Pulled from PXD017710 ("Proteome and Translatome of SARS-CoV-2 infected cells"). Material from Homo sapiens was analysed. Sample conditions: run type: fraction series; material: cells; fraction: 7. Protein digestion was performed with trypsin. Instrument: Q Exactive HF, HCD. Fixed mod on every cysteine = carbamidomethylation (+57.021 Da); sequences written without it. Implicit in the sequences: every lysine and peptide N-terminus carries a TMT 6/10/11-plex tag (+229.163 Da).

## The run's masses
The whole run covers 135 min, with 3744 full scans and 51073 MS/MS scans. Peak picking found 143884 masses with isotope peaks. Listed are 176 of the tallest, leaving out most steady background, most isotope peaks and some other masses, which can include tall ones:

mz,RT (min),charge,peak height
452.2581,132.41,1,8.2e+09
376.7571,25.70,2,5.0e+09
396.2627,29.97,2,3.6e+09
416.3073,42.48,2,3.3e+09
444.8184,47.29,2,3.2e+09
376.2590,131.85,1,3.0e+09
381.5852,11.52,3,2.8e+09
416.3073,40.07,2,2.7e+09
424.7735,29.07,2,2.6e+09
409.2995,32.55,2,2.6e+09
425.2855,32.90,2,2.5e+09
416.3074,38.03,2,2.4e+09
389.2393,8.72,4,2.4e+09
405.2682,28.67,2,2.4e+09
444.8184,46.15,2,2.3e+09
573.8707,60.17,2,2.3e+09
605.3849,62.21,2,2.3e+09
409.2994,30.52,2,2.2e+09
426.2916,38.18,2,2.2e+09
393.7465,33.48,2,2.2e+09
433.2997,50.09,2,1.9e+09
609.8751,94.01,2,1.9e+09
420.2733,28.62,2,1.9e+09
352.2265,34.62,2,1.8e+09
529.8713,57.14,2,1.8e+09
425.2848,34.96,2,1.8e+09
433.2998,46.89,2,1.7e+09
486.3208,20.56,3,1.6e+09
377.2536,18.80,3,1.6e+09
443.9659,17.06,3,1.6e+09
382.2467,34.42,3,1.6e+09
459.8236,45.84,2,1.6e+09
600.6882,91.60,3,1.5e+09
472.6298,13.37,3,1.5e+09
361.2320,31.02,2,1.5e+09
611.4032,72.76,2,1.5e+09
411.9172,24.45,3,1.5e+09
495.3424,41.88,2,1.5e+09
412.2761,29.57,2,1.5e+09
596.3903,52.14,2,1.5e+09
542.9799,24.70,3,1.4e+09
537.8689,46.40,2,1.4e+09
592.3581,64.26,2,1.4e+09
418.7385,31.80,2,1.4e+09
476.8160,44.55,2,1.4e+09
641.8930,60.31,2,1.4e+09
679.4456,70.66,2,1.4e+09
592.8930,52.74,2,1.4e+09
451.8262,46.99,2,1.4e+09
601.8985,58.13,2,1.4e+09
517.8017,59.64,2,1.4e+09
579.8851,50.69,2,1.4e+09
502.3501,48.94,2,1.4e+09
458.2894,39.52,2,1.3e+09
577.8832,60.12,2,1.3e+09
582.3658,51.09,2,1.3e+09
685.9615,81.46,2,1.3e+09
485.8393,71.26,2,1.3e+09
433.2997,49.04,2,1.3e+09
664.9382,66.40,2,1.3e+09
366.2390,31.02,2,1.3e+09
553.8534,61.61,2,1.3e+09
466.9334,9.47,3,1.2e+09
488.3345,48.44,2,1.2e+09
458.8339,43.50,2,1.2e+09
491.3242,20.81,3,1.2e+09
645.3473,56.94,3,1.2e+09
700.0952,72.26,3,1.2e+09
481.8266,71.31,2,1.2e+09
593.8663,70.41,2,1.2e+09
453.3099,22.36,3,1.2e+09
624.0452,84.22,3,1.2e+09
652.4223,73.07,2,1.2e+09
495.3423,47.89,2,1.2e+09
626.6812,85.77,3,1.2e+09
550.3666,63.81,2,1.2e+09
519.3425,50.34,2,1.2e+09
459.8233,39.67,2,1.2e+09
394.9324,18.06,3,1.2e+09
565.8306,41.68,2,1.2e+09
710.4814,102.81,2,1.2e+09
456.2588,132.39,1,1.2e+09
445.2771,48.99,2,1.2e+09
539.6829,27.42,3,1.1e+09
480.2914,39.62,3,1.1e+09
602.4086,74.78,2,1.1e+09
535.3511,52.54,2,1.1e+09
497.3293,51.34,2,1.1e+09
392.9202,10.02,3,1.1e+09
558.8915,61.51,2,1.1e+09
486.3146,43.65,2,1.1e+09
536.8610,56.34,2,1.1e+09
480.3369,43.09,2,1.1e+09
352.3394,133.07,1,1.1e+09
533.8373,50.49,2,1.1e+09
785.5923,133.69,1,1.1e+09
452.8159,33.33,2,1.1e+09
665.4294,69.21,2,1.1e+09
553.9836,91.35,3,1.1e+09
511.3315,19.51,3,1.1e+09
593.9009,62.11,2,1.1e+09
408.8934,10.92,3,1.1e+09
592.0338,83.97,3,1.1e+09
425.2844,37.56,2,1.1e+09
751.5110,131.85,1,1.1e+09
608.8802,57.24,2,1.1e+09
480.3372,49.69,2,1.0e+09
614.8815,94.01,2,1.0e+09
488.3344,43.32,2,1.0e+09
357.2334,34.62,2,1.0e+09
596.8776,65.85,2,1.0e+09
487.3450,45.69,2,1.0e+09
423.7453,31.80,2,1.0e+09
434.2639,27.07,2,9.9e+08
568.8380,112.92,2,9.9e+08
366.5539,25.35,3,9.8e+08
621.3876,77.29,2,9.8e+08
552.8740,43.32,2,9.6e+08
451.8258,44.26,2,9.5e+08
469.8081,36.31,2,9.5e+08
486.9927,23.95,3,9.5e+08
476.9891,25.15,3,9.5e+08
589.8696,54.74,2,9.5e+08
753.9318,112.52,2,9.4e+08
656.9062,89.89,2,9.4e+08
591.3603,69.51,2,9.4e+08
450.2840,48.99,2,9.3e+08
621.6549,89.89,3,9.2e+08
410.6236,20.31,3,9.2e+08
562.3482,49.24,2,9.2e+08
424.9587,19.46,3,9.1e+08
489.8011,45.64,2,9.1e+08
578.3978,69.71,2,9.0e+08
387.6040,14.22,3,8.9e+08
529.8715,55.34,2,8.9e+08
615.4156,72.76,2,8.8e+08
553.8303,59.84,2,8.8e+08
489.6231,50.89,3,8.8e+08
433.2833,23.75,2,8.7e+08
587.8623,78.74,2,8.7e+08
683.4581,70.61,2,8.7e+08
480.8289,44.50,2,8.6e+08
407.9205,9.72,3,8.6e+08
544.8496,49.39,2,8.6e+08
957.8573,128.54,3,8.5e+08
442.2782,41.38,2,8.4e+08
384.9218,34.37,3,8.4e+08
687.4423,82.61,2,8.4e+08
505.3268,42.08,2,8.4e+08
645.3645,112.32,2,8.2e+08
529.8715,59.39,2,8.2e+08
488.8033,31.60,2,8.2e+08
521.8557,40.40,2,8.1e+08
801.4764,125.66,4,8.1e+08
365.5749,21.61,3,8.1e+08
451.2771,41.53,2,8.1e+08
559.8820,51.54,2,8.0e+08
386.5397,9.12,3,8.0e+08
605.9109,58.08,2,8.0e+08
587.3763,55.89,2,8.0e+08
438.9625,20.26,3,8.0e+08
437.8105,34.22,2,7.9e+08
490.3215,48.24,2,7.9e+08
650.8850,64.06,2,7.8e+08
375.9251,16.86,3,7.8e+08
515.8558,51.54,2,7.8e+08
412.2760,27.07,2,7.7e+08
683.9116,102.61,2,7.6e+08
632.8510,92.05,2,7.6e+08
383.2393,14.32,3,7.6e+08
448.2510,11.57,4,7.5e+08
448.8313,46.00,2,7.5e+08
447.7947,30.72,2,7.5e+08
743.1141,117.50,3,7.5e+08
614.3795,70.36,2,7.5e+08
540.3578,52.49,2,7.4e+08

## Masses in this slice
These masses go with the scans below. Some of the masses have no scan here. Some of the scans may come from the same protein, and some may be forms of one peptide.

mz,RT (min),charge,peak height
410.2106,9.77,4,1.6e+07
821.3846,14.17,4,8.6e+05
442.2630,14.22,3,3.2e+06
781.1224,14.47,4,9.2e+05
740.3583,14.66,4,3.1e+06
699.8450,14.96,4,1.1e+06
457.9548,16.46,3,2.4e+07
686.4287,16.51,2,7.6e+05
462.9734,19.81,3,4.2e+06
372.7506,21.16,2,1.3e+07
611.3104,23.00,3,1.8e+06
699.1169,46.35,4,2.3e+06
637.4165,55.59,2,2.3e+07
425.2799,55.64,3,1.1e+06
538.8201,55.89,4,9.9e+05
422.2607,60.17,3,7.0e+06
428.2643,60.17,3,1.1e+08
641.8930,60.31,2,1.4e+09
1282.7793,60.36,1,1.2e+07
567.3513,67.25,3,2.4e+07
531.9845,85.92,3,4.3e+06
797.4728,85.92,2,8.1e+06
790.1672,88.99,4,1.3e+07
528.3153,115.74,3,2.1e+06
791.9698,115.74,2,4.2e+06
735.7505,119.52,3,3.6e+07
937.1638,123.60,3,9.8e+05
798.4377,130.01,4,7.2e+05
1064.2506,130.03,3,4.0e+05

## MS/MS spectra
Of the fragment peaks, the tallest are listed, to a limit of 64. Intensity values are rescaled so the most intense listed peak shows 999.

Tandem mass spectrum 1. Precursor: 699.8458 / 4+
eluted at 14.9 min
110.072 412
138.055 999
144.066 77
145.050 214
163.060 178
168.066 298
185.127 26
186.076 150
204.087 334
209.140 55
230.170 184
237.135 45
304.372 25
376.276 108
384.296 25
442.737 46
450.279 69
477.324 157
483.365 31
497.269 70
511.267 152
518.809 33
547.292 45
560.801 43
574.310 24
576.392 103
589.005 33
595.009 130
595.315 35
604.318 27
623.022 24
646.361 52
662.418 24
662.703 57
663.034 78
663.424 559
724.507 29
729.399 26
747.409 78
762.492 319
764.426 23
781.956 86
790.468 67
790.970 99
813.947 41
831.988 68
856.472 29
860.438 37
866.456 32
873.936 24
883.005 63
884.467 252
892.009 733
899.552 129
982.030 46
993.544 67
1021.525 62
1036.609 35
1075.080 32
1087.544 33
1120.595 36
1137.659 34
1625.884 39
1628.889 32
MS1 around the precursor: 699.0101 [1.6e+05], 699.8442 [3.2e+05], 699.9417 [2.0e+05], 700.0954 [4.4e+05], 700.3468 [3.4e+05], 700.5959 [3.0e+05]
What each peak is: y1 (376.276), y2 (477.324), y3 (576.392), y4 (663.424), y5 (762.492), y6 (899.552), y6²⁺ (450.279), y7 (1036.609), y7²⁺ (518.809), y8 (1137.659), HexNAc fragment (138.055), HexNAc fragment (144.066), HexNAc-2H2O (168.066), HexNAc-H2O (186.076), HexNAc (204.087), Y1³⁺ (595.009), Y2³⁺ (662.703), Y0²⁺ (790.468), Y1²⁺ (892.009), Y2²⁺ (993.544), internal HV-CO (209.140), internal HV (237.135), imm(H) (110.072), whole tag (230.170), Y2³⁺ 13C (663.034), Y0²⁺ 13C (790.970)
Rank 1: N[Glycan:HexNAc2Hex5]VTHHVSVTK
Assignment confidence: 0.90

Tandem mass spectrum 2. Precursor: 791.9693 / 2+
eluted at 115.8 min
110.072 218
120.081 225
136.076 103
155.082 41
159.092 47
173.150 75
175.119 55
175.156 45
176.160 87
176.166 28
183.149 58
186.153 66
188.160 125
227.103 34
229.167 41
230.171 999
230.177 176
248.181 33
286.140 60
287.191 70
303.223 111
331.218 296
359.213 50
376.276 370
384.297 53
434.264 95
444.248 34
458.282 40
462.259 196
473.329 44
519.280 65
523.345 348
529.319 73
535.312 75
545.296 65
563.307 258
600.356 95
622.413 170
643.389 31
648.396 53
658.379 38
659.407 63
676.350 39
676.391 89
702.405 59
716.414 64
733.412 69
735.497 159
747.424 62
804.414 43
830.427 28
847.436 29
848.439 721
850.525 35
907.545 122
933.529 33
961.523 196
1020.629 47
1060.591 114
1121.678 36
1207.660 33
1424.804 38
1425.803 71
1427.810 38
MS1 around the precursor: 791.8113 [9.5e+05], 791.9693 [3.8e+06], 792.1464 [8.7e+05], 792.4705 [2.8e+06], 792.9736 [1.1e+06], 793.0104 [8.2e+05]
What each peak is: y1 (376.276), y2 (523.345), y3 (622.413), y4 (735.497), y5 (850.525), y6 (907.545), y7 (1020.629), y8 (1121.678), b1 (331.218), b2 (462.259), b3 (563.307), b4 (676.391), b5 (733.412), b6 (848.439), b7 (961.523), b8 (1060.591), b9 (1207.660), b2-H2O (444.248), b3-H2O (545.296), b4-H2O (658.379), b6-H2O (830.427), a1 (303.223), a2 (434.264), a3 (535.312), a4 (648.396), a7 (933.529), internal LGD (286.140), imm(F) (120.081), whole tag (230.171)
Rank 1: TMTLGDIVFK
Assignment confidence: 0.99

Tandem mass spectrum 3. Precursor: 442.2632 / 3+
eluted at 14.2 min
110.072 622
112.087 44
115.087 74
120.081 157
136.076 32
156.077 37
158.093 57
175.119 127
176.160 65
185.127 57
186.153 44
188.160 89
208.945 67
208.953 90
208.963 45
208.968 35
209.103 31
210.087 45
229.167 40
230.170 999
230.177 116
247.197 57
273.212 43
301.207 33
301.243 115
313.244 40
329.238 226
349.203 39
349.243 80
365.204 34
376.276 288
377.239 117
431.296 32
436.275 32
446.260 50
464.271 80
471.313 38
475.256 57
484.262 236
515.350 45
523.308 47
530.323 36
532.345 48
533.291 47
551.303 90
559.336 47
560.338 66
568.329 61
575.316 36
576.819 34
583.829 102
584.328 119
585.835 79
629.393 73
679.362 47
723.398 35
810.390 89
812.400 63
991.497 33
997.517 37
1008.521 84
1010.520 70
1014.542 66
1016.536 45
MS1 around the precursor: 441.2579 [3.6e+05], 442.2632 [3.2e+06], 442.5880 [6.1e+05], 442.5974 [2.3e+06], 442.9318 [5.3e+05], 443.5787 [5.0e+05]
What each peak is: y1 (376.276), b1 (377.239), b2 (464.271), b3 (551.303), b4 (679.362), b6²⁺ (475.256), y2-NH3 (515.350), y3-NH3 (629.393), b2-H2O (446.260), b3-H2O (533.291), a1 (349.243), a2 (436.275), a3 (523.308), imm(R-NH3) (112.087), imm(F) (120.081), whole tag (230.170)
Rank 1: FSSQNRK
Assignment confidence: 0.98

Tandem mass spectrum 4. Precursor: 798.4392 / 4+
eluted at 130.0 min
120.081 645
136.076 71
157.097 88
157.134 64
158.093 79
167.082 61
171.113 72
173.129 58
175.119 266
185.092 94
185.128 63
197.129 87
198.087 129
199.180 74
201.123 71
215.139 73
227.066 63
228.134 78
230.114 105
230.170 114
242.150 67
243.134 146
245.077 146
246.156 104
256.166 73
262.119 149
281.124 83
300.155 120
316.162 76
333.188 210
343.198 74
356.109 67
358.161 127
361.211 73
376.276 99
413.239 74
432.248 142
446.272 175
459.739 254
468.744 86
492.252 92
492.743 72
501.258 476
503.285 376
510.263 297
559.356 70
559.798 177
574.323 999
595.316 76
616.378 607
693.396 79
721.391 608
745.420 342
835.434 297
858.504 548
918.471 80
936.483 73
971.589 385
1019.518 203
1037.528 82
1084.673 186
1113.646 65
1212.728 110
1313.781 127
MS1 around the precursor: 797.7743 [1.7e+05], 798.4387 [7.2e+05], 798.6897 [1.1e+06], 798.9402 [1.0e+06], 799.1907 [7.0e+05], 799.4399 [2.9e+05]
What each peak is: y1 (175.119), y2 (246.156), y3 (333.188), y4 (446.272), y5 (559.356), y6 (616.378), y7 (745.420), y8 (858.504), y9 (971.589), y10 (1084.673), y11 (1212.728), y12 (1313.781), b1 (361.211), b2 (432.248), b3 (503.285), b4 (574.323), b5 (721.391), b6 (835.434), b7 (936.483), b8 (1037.528), y1-NH3 (158.093), y3-NH3 (316.162), b7-H2O (918.471), b8-H2O (1019.518), a5 (693.396), internal AL-CO (157.134), internal VA (171.113), internal TV-CO (173.129), internal AL (185.128), internal LT-H2O (197.129), internal TV (201.123), internal LT (215.139), internal ED-H2O (227.066), internal TQ (230.114), internal QL (242.150), internal LE (243.134), internal ED (245.077), internal AAL (256.166), internal FN (262.119), internal LEG (300.155), internal LTQ (343.198), internal LED (358.161), internal ILEG (413.239), imm(F) (120.081), whole tag (230.170)
Rank 1: MAAAFNTTVAALEDELTQLILEGLISAR
Assignment confidence: 0.99

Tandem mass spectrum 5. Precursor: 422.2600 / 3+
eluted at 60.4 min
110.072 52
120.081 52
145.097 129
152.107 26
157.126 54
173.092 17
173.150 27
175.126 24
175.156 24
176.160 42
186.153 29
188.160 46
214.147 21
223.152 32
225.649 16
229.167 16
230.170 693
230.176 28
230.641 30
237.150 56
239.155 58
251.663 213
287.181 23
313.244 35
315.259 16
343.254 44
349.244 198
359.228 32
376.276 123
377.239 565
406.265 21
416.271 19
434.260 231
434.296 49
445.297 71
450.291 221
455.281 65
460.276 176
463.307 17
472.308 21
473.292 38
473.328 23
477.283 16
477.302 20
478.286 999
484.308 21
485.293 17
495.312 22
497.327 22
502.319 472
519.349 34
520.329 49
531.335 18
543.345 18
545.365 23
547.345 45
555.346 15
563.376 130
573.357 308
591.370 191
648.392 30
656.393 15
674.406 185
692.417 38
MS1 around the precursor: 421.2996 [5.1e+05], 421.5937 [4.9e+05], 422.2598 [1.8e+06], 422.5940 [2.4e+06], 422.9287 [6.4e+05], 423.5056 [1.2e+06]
What each peak is: no assignments
Rank 1: not identified

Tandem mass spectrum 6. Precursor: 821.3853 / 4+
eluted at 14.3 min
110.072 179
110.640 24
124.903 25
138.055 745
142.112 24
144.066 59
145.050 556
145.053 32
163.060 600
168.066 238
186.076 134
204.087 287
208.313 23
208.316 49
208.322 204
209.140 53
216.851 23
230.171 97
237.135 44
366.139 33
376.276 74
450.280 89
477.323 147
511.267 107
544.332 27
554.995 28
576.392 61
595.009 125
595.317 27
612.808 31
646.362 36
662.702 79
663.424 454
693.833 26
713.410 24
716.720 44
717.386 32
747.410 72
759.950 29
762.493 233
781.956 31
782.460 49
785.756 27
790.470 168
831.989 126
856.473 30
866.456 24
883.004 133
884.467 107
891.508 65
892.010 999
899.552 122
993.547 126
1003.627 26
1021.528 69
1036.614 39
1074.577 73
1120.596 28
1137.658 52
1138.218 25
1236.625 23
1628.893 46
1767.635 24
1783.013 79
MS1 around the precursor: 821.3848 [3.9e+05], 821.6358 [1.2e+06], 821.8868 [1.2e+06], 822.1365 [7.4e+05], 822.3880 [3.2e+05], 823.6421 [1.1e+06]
What each peak is: y1 (376.276), y2 (477.323), y3 (576.392), y4 (663.424), y5 (762.493), y6 (899.552), y6²⁺ (450.280), y7 (1036.614), y8 (1137.658), b3 (544.332), HexNAc fragment (138.055), HexNAc fragment (144.066), HexNAc-2H2O (168.066), HexNAc-H2O (186.076), HexNAc (204.087), HexHexNAc (366.139), Y1³⁺ (595.009), Y2³⁺ (662.702), Y3³⁺ (716.720), Y0²⁺ (790.470), Y1²⁺ (892.010), Y2²⁺ (993.547), Y3²⁺ (1074.577), Y5²⁺ (1236.625), Y1 (1783.013), internal HV-CO (209.140), internal HV (237.135), imm(H) (110.072), whole tag (230.171)
Rank 1: N[Glycan:HexNAc2Hex8]VTHHVSVTK
Assignment confidence: 0.90

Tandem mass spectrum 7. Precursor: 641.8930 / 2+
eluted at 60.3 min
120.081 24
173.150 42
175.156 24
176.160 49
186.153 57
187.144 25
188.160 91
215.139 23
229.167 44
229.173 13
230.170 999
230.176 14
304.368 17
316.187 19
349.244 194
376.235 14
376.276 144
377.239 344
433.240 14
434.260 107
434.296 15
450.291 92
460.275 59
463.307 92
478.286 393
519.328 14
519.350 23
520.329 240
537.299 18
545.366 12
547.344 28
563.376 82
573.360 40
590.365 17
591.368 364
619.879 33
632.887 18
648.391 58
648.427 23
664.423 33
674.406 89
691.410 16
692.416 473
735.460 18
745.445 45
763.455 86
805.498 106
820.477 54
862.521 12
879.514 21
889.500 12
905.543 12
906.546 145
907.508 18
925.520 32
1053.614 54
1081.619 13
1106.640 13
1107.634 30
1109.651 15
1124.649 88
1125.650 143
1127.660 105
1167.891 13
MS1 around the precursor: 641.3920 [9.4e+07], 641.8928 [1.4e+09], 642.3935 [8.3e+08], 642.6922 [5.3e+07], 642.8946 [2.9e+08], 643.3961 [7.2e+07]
What each peak is: y1 (376.276), y2 (463.307), y3 (520.329), y6 (805.498), y7 (906.546), b1 (377.239), b2 (478.286), b3 (591.368), b4 (692.416), b5 (763.455), b6 (820.477), b7 (907.508), b2-H2O (460.275), b3-H2O (573.360), b4-H2O (674.406), b5-H2O (745.445), b7-H2O (889.500), a1 (349.244), a2 (450.291), a3 (563.376), a4 (664.423), a5 (735.460), a7 (879.514), prec-H2O²⁺ (632.887), internal TI-CO (187.144), internal TI (215.139), internal TIT (316.187), imm(F) (120.081), whole tag (230.170)
Rank 1: FTITAGSK
Assignment confidence: 0.99

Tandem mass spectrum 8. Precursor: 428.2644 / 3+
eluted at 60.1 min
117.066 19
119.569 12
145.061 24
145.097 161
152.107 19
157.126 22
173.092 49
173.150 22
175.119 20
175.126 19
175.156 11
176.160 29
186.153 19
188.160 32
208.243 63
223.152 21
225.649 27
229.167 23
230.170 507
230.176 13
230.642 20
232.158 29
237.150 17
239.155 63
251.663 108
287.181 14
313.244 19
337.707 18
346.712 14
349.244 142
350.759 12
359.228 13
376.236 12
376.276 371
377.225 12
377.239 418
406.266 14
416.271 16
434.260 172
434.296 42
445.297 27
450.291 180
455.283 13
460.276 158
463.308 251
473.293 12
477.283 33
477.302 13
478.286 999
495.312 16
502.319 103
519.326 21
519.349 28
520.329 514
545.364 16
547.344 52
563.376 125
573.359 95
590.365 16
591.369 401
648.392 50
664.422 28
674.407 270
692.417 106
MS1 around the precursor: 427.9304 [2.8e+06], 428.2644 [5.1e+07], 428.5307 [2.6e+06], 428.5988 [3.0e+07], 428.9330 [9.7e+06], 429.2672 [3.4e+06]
The same neutral mass as scan 7, in a different charge state and at about the same time. The peaks in common include scan 7's b1, b2, b3, b4, y1, y2 and y3.
What each peak is: y1 (376.276), y2 (463.308), y2²⁺ (232.158), y3 (520.329), y5²⁺ (346.712), b1 (377.239), b2 (478.286), b3 (591.369), b4 (692.417), y2-H2O (445.297), y2-H2O²⁺ (223.152), y3-H2O (502.319), y3-H2O²⁺ (251.663), y4-H2O²⁺ (287.181), y5-H2O²⁺ (337.707), b2-H2O (460.276), b3-H2O (573.359), b4-H2O (674.407), a1 (349.244), a2 (450.291), a3 (563.376), a4 (664.422), internal GS-CO (117.066), internal GS (145.061), internal TA-CO (145.097), internal TA (173.092), whole tag (230.170)
Rank 1: FTITAGSK
Assignment confidence: 0.99

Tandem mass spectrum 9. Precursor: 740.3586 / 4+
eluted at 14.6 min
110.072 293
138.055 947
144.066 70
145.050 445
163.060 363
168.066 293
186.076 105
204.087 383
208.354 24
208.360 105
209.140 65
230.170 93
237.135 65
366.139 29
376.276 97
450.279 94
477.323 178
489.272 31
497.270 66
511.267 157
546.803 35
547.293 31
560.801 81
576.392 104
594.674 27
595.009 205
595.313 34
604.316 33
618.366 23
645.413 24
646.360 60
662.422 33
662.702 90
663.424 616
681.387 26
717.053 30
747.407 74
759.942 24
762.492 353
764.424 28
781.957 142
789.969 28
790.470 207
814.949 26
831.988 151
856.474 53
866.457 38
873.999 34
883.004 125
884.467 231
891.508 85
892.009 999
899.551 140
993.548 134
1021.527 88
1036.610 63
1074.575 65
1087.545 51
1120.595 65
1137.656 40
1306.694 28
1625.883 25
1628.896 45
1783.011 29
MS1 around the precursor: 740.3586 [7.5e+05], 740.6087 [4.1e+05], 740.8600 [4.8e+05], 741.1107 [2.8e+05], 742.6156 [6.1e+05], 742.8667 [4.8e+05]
What each peak is: y1 (376.276), y2 (477.323), y3 (576.392), y4 (663.424), y5 (762.492), y6 (899.551), y6²⁺ (450.279), y7 (1036.610), y8 (1137.656), b4 (681.387), y4-H2O (645.413), HexNAc fragment (138.055), HexNAc fragment (144.066), HexNAc-2H2O (168.066), HexNAc-H2O (186.076), HexNAc (204.087), HexHexNAc (366.139), Y1³⁺ (595.009), Y2³⁺ (662.702), Y0²⁺ (790.470), Y1²⁺ (892.009), Y2²⁺ (993.548), Y3²⁺ (1074.575), Y1 (1783.011), internal HV-CO (209.140), internal HV (237.135), imm(H) (110.072), whole tag (230.170)
Rank 1: N[Glycan:HexNAc2Hex6]VTHHVSVTK
Assignment confidence: 0.90

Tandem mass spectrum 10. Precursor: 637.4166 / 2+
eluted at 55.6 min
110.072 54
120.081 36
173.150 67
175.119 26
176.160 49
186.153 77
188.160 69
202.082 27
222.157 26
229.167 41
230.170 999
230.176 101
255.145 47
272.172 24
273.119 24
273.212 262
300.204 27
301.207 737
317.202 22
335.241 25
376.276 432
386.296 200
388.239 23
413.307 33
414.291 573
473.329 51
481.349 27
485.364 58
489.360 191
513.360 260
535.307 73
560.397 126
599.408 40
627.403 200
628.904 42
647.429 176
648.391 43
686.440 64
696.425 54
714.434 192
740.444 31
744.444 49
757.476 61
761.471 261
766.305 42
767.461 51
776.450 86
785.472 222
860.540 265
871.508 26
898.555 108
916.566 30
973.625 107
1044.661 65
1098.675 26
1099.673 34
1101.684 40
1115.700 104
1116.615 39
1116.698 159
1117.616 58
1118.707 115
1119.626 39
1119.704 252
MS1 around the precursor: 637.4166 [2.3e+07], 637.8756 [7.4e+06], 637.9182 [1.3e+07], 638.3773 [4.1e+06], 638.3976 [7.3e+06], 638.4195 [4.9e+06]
What each peak is: y1 (376.276), y2 (489.360), y3 (560.397), y4 (647.429), y5 (761.471), y6 (860.540), y7 (973.625), b1 (301.207), b2 (414.291), b3 (513.360), b4 (627.403), b5 (714.434), b6 (785.472), b7 (898.555), y5-NH3 (744.444), b5-H2O (696.425), b6-H2O (767.461), a1 (273.212), a2 (386.296), a3 (485.364), a4 (599.408), a5 (686.440), a6 (757.476), prec-NH3²⁺ (628.904), internal NS (202.082), internal NSA (273.119), whole tag (230.170)
Rank 1: AIVNSALK
Assignment confidence: 0.99

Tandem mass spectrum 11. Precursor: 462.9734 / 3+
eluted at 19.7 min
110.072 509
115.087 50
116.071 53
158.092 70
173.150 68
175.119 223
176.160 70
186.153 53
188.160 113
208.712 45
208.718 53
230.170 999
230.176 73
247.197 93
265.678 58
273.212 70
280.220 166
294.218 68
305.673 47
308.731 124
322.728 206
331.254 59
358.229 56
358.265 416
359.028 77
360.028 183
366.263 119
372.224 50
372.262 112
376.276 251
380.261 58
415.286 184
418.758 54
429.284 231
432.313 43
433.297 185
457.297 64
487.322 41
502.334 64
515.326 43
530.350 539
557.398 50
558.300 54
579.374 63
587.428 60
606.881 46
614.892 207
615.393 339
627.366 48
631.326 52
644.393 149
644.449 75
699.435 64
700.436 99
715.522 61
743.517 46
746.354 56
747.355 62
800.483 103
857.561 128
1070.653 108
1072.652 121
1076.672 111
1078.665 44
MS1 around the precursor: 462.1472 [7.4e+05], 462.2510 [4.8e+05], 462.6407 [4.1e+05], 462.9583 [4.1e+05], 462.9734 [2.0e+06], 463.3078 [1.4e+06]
What each peak is: y1 (376.276), y2 (433.297), y3 (530.350), y3²⁺ (265.678), y4 (644.393), y6 (800.483), b1 (587.428), b1²⁺ (294.218), b2 (644.449), b2²⁺ (322.728), b3 (743.517), b3²⁺ (372.262), b4 (857.561), b4²⁺ (429.284), y1-H2O (358.265), y2-H2O (415.286), y4-NH3 (627.366), a3 (715.522), prec-NH3³⁺ (457.297), whole tag (230.170)
Rank 1: KGVNPGK
Assignment confidence: 0.99

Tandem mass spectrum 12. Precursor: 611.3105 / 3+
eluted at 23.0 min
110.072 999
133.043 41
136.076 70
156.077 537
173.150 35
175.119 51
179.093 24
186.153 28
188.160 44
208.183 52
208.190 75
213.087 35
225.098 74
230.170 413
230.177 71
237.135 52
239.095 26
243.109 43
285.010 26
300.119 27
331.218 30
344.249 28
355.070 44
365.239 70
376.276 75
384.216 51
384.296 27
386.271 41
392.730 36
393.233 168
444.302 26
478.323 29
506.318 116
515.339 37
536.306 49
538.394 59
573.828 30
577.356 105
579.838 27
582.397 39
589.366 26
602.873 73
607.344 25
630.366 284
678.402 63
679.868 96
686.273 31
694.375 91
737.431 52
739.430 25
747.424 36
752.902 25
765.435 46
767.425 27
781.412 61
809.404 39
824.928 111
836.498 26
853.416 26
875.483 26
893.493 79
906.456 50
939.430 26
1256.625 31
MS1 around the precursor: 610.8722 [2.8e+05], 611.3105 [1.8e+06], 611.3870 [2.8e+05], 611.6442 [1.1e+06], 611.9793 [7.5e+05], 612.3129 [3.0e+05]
What each peak is: y1 (156.077), y2 (243.109), y7 (686.273), y9 (939.430), b1 (393.233), b2 (506.318), b3 (577.356), b4 (678.402), b5 (765.435), b6 (893.493), b8²⁺ (573.828), b10²⁺ (679.868), y2-H2O (225.098), b5-H2O (747.424), b6-H2O (875.483), a1 (365.239), a2 (478.323), internal PD (213.087), internal PDS (300.119), imm(H) (110.072), imm(Y) (136.076), whole tag (230.170)
Rank 1: YLATSQPRPDSSGSH
Assignment confidence: 0.99

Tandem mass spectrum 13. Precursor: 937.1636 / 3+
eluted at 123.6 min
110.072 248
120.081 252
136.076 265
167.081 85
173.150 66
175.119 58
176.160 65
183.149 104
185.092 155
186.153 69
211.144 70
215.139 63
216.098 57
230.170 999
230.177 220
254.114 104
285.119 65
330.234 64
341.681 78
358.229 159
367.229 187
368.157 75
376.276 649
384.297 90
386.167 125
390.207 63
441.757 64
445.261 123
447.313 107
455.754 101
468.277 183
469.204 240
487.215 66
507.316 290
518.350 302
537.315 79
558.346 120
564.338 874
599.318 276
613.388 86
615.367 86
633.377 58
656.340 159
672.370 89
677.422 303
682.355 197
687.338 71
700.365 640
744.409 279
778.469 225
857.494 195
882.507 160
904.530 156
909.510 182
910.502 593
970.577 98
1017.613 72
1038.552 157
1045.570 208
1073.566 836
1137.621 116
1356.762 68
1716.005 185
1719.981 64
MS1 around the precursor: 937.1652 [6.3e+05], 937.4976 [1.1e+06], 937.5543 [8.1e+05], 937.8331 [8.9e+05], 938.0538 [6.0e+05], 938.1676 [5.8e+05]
What each peak is: y1 (376.276), y2 (507.316), y3 (564.338), y4 (677.422), y5 (778.469), y6 (909.510), y7 (1038.552), y8 (1137.621), b1 (367.229), b2 (468.277), b3 (599.318), b4 (700.365), b6 (910.502), b6²⁺ (455.754), b7 (1073.566), b4-H2O (682.355), b4-H2O²⁺ (341.681), b5-H2O²⁺ (390.207), a4 (672.370), a6 (882.507), a7 (1045.570), internal PS-H2O (167.081), internal PI-CO (183.149), internal PS (185.092), internal PI (211.144), internal TL (215.139), internal NT (216.098), internal PSSN (386.167), internal PSSNT (487.215), imm(H) (110.072), imm(Y) (136.076), whole tag (230.170)
Rank 1: HTMTPIYPSSNTLVEMTLGMK
Assignment confidence: 0.99

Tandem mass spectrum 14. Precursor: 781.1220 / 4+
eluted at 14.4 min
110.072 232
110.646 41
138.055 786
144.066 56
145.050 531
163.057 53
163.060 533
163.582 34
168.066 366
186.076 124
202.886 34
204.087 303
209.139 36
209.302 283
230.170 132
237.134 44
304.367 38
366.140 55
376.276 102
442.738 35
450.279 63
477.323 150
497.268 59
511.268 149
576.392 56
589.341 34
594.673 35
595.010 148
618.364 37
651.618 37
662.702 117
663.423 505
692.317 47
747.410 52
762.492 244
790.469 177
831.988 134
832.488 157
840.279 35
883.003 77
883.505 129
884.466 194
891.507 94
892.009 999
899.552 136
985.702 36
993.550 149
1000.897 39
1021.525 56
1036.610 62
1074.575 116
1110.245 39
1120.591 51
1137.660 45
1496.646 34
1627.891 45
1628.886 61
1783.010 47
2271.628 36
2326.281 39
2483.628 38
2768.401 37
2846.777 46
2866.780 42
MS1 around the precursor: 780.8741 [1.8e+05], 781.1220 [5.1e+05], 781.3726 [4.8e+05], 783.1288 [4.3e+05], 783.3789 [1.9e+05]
What each peak is: y1 (376.276), y2 (477.323), y3 (576.392), y4 (663.423), y5 (762.492), y6 (899.552), y6²⁺ (450.279), y7 (1036.610), y8 (1137.660), HexNAc fragment (138.055), HexNAc fragment (144.066), HexNAc-2H2O (168.066), HexNAc-H2O (186.076), HexNAc (204.087), HexHexNAc (366.140), Y1³⁺ (595.010), Y2³⁺ (662.702), Y0²⁺ (790.469), Y1²⁺ (892.009), Y2²⁺ (993.550), Y3²⁺ (1074.575), Y1 (1783.010), internal HV-CO (209.139), internal HV (237.134), imm(H) (110.072), whole tag (230.170)
Rank 1: N[Glycan:HexNAc2Hex7]VTHHVSVTK isolated at M+1
Assignment confidence: 0.90

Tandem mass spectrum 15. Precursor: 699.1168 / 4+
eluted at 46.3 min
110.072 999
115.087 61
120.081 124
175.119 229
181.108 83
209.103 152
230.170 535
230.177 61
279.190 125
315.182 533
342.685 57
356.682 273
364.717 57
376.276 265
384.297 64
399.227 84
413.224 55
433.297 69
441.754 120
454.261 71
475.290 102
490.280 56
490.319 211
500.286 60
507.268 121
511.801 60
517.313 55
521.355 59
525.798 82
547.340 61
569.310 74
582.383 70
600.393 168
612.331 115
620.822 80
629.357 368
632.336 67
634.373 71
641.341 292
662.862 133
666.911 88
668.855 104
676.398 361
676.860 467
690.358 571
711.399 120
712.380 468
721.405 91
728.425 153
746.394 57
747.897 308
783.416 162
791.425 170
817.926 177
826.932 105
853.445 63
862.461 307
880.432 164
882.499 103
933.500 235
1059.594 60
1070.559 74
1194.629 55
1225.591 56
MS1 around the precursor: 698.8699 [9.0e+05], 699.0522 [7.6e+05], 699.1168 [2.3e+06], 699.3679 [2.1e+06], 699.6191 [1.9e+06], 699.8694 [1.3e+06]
What each peak is: y1 (376.276), y2 (490.319), y3 (676.398), y4 (791.425), y5 (862.461), y6 (933.500), y7 (1070.559), b3 (629.357), b3²⁺ (315.182), b4 (728.425), b4²⁺ (364.717), b6 (882.499), b6²⁺ (441.754), b7²⁺ (490.280), b8²⁺ (525.798), b9²⁺ (569.310), b11²⁺ (641.341), b12²⁺ (676.860), b13²⁺ (712.380), b14²⁺ (747.897), b15²⁺ (783.416), b16²⁺ (826.932), b3-NH3 (612.331), b4-NH3 (711.399), b11-H2O²⁺ (632.336), b16-H2O²⁺ (817.926), b17-H2O²⁺ (853.445), internal AH-CO (181.108), internal AH (209.103), imm(H) (110.072), whole tag (230.170)
Rank 1: RQDVPGPASSGAAAASAHAADWNK
Assignment confidence: 0.99

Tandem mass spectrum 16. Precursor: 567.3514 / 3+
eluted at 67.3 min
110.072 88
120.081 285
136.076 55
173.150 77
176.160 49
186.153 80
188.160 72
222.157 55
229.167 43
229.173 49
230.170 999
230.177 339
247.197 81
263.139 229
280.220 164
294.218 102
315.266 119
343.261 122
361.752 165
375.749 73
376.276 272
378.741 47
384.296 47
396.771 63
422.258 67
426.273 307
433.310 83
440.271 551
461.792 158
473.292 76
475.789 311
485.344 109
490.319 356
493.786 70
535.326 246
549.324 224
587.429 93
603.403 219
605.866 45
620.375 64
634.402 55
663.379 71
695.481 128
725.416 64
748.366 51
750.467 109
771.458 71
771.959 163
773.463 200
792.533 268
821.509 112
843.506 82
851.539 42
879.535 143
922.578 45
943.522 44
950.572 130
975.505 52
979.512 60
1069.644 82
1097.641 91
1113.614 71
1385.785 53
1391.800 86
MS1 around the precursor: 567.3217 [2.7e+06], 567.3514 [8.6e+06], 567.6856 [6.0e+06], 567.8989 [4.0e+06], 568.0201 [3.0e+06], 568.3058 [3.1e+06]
What each peak is: y1 (376.276), y2 (490.319), y3 (603.403), y4 (750.467), y5 (821.509), y7 (1113.614), b1 (587.429), b1²⁺ (294.218), b2²⁺ (375.749), b3 (879.535), b3²⁺ (440.271), b4 (950.572), b4²⁺ (475.789), b5 (1097.641), b5²⁺ (549.324), b6²⁺ (605.866), y2-NH3 (473.292), a3 (851.539), a4 (922.578), a5 (1069.644), imm(F) (120.081), imm(Y) (136.076), whole tag (230.170)
Rank 1: KYEAFLNK
Assignment confidence: 0.99

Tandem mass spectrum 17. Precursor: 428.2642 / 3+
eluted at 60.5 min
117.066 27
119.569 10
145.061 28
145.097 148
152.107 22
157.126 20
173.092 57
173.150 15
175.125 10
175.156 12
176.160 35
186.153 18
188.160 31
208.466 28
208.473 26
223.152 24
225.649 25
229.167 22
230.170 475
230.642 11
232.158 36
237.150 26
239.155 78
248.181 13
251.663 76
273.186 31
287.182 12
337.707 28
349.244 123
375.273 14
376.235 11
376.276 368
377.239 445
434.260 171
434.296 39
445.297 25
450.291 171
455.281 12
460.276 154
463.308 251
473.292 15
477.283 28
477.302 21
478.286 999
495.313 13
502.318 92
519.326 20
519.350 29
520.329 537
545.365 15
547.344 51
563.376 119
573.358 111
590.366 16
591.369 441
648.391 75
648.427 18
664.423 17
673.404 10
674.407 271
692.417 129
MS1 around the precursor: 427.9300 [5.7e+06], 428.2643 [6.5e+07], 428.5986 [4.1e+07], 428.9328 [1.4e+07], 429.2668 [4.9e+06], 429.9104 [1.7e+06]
The same precursor as scan 8 and at about the same time. Shared peaks include that scan's b1, b2, b3, b4, y1, y2, y2²⁺ and y3.
What each peak is: y1 (376.276), y2 (463.308), y2²⁺ (232.158), y3 (520.329), b1 (377.239), b2 (478.286), b3 (591.369), b4 (692.417), y2-H2O (445.297), y2-H2O²⁺ (223.152), y3-H2O (502.318), y3-H2O²⁺ (251.663), y4-H2O²⁺ (287.182), y5-H2O²⁺ (337.707), b2-H2O (460.276), b3-H2O (573.358), b4-H2O (674.407), a1 (349.244), a2 (450.291), a3 (563.376), a4 (664.423), internal GS-CO (117.066), internal GS (145.061), internal TA-CO (145.097), internal TA (173.092), whole tag (230.170)
Rank 1: FTITAGSK
Assignment confidence: 0.99

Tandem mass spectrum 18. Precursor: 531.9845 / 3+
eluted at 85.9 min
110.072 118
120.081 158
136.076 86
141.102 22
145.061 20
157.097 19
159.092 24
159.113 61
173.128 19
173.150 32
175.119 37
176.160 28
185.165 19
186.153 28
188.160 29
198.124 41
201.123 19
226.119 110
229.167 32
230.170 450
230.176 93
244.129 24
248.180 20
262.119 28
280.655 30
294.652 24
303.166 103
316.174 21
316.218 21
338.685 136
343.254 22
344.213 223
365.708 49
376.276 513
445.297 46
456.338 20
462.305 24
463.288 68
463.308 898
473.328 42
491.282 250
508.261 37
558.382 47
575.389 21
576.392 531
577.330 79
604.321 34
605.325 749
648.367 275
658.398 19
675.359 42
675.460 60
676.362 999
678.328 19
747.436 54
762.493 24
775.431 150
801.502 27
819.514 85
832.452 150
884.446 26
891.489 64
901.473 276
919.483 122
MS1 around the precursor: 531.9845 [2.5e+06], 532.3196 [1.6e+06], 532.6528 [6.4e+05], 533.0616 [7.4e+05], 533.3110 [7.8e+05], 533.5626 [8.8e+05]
What each peak is: y1 (376.276), y2 (463.308), y3 (576.392), y4 (675.460), y5 (762.493), y6 (819.514), b1 (344.213), b2 (491.282), b3 (605.325), b4 (676.362), b5 (775.431), b6 (832.452), b7 (919.483), y2-H2O (445.297), y3-H2O (558.382), y6-H2O (801.502), b7-H2O (901.473), a1 (316.218), a2 (463.288), a3 (577.330), a4 (648.367), a5 (747.436), a7 (891.489), internal GS (145.061), internal VG (157.097), internal LS-CO (173.128), internal LS (201.123), internal VGS-H2O (226.119), internal VGS (244.129), internal FN (262.119), imm(F) (120.081), whole tag (230.170)
Rank 1: NFNAVGSVLSK
Assignment confidence: 0.99

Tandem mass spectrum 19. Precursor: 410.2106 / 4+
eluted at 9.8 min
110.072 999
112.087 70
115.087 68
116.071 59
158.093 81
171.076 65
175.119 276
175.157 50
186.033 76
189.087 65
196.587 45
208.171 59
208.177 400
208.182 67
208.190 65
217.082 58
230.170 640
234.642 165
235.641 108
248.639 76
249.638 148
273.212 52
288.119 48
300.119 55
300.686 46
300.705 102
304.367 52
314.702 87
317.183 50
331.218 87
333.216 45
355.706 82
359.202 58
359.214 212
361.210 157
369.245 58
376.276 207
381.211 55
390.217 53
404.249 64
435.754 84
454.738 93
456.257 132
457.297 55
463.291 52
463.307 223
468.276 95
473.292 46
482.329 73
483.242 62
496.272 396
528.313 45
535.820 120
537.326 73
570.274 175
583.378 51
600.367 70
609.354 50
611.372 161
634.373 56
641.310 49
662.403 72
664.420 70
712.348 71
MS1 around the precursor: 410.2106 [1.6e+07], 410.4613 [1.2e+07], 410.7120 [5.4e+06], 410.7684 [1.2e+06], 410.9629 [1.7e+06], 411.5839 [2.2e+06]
What each peak is: y1 (175.119), y4 (483.242), y5 (570.274), y6 (641.310), y7 (712.348), b1 (359.214), b2 (496.272), b2²⁺ (248.639), b3 (609.354), b4²⁺ (355.706), y1-NH3 (158.093), b5-H2O²⁺ (390.217), b6-H2O²⁺ (454.738), a1 (331.218), a2 (468.276), internal SEA (288.119), imm(H) (110.072), imm(R-NH3) (112.087), whole tag (230.170)
Rank 1: EHLTSEAASGNHR
Assignment confidence: 0.99

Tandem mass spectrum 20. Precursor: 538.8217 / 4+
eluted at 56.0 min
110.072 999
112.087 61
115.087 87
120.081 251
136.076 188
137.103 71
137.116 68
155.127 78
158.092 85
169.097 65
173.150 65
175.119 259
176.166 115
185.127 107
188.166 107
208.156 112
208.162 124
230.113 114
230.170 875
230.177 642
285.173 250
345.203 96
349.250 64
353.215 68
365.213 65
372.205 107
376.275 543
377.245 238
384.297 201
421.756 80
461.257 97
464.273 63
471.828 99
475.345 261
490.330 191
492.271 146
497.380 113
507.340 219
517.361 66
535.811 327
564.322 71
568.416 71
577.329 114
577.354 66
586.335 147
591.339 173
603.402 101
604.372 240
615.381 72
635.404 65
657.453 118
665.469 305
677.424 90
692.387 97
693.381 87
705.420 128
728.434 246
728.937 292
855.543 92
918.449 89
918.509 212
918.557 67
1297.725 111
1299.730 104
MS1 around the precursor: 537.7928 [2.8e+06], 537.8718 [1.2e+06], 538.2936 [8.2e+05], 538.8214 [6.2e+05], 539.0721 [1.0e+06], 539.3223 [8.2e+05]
What each peak is: y1 (376.275), y2 (475.345), y3 (603.402), b4²⁺ (365.213), b5²⁺ (421.756), b7²⁺ (535.811), b8²⁺ (586.335), b8-H2O²⁺ (577.329), imm(H) (110.072), imm(R-NH3) (112.087), whole tag (230.170)
Rank 1: RQSQLIDTLQHQVK
Assignment confidence: 0.99

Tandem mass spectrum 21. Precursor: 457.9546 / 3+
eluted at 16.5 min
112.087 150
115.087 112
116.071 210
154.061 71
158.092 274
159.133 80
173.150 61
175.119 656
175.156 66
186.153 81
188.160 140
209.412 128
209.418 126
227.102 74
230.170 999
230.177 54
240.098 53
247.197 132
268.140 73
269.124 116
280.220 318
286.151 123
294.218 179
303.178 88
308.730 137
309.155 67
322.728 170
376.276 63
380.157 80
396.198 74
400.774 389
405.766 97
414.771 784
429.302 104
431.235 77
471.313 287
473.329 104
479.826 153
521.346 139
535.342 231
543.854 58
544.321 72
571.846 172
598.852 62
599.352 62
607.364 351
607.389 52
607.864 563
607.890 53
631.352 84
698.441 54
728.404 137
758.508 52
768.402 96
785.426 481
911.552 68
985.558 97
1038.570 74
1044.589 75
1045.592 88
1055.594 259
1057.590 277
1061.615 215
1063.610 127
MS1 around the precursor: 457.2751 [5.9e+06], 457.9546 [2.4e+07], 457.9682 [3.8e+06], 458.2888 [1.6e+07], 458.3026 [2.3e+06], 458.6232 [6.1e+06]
What each peak is: y1 (175.119), y2 (303.178), y3 (431.235), y4 (544.321), y5 (631.352), y6 (728.404), y7 (785.426), b1²⁺ (294.218), b2²⁺ (322.728), b4²⁺ (414.771), b5²⁺ (471.313), b6²⁺ (535.342), y1-NH3 (158.092), y2-NH3 (286.151), y7-NH3 (768.402), b4-H2O²⁺ (405.766), imm(R-NH3) (112.087), whole tag (230.170)
Rank 1: KGPSLQQR
Assignment confidence: 0.99

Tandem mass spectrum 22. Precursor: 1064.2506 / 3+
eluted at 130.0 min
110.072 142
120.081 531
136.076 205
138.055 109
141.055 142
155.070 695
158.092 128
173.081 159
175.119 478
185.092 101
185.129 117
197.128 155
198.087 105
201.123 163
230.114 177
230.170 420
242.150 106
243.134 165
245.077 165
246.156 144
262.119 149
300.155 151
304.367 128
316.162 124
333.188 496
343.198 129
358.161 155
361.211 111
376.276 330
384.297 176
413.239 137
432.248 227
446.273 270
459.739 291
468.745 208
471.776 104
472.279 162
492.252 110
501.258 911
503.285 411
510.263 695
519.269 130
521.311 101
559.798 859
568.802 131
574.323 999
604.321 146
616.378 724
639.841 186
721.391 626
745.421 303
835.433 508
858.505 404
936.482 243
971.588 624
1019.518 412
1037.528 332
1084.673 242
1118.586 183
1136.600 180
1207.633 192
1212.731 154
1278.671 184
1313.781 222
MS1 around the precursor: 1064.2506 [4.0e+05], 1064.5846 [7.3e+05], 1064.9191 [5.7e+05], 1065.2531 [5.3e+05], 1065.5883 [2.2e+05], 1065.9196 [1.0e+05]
Same neutral mass as scan 4, at another charge and at about the same time. Shared peaks include scan 4's y4, y6, y7, y8, y9, y10, y11 and y12.
What each peak is: y1 (175.119), y2 (246.156), y3 (333.188), y4 (446.273), y6 (616.378), y7 (745.421), y8 (858.505), y9 (971.588), y10 (1084.673), y11 (1212.731), y12 (1313.781), b1 (361.211), b2 (432.248), b3 (503.285), b4 (574.323), b5 (721.391), b6 (835.433), b7 (936.482), b8 (1037.528), b9 (1136.600), b10 (1207.633), b11 (1278.671), y1-NH3 (158.092), y3-NH3 (316.162), b8-H2O (1019.518), b9-H2O (1118.586), internal AL (185.129), internal TV (201.123), internal TQ (230.114), internal QL (242.150), internal LE (243.134), internal ED (245.077), internal FN (262.119), internal LEG (300.155), internal LTQ (343.198), internal LED (358.161), internal ILEG (413.239), imm(F) (120.081), whole tag (230.170)
Rank 1: MAAAFNTTVAALEDELTQLILEGLISAR
Assignment confidence: 0.99

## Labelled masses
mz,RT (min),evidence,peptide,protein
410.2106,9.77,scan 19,EHLTSEAASGNHR,UACA
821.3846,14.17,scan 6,N[Glycan:HexNAc2Hex8]VTHHVSVTK,SUN1
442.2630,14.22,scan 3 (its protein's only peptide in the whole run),FSSQNRK,SLC37A1 (rests on one peptide)
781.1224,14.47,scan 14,N[Glycan:HexNAc2Hex7]VTHHVSVTK isolated at M+1,SUN1
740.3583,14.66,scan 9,N[Glycan:HexNAc2Hex6]VTHHVSVTK,SUN1
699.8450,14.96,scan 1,N[Glycan:HexNAc2Hex5]VTHHVSVTK,SUN1
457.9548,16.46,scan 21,KGPSLQQR,UACA
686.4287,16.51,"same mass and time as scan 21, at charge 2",KGPSLQQR,UACA
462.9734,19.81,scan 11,KGVNPGK,UACA
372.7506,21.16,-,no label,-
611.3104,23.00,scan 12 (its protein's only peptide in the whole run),YLATSQPRPDSSGSH,TTYH3 (rests on one peptide)
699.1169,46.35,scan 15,RQDVPGPASSGAAAASAHAADWNK,UACA
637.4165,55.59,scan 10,AIVNSALK,SUN1
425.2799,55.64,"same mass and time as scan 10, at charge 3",AIVNSALK,SUN1
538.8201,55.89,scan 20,RQSQLIDTLQHQVK,UACA
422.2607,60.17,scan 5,no label,-
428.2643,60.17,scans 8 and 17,FTITAGSK,FABP1
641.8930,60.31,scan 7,FTITAGSK,FABP1
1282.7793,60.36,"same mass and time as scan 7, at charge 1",FTITAGSK,FABP1
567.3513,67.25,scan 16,KYEAFLNK,TBK1
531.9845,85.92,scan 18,NFNAVGSVLSK,VPS33A
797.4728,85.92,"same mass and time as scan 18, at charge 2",NFNAVGSVLSK,VPS33A
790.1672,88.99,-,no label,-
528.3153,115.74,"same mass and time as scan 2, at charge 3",TMTLGDIVFK,FABP1 (or a close relative)
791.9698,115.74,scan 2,TMTLGDIVFK,FABP1 (or a close relative)
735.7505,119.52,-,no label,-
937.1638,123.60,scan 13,HTMTPIYPSSNTLVEMTLGMK,TBK1
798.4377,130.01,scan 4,MAAAFNTTVAALEDELTQLILEGLISAR,GPS1
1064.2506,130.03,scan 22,MAAAFNTTVAALEDELTQLILEGLISAR,GPS1

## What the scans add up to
- Scans 1, 6, 9, 10 and 14: 2 peptides of SUN domain-containing protein 1 (SUN1, O94901). These scans cover residues 561-570 and 597-604 of its 785 residues.
- Scans 2, 7, 8 and 17: 2 peptides of Fatty acid-binding protein, liver (FABP1, P07148). These scans cover residues 50-57 and 112-121 of its 127 residues. 1 of the peptides could also come from a close relative.
- Scans 11, 15, 19, 20 and 21: 5 peptides of Uveal autoantigen with coiled-coil domains and ankyrin repeats (UACA, Q9BZF9). These scans cover residues 10-33, 57-63, 268-275, 525-537 and 1351-1364 of its 1416 residues.
- Scans 13 and 16: 2 peptides of Serine/threonine-protein kinase TBK1 (TBK1, Q9UHD2). These scans cover residues 608-615 and 671-691 of its 729 residues.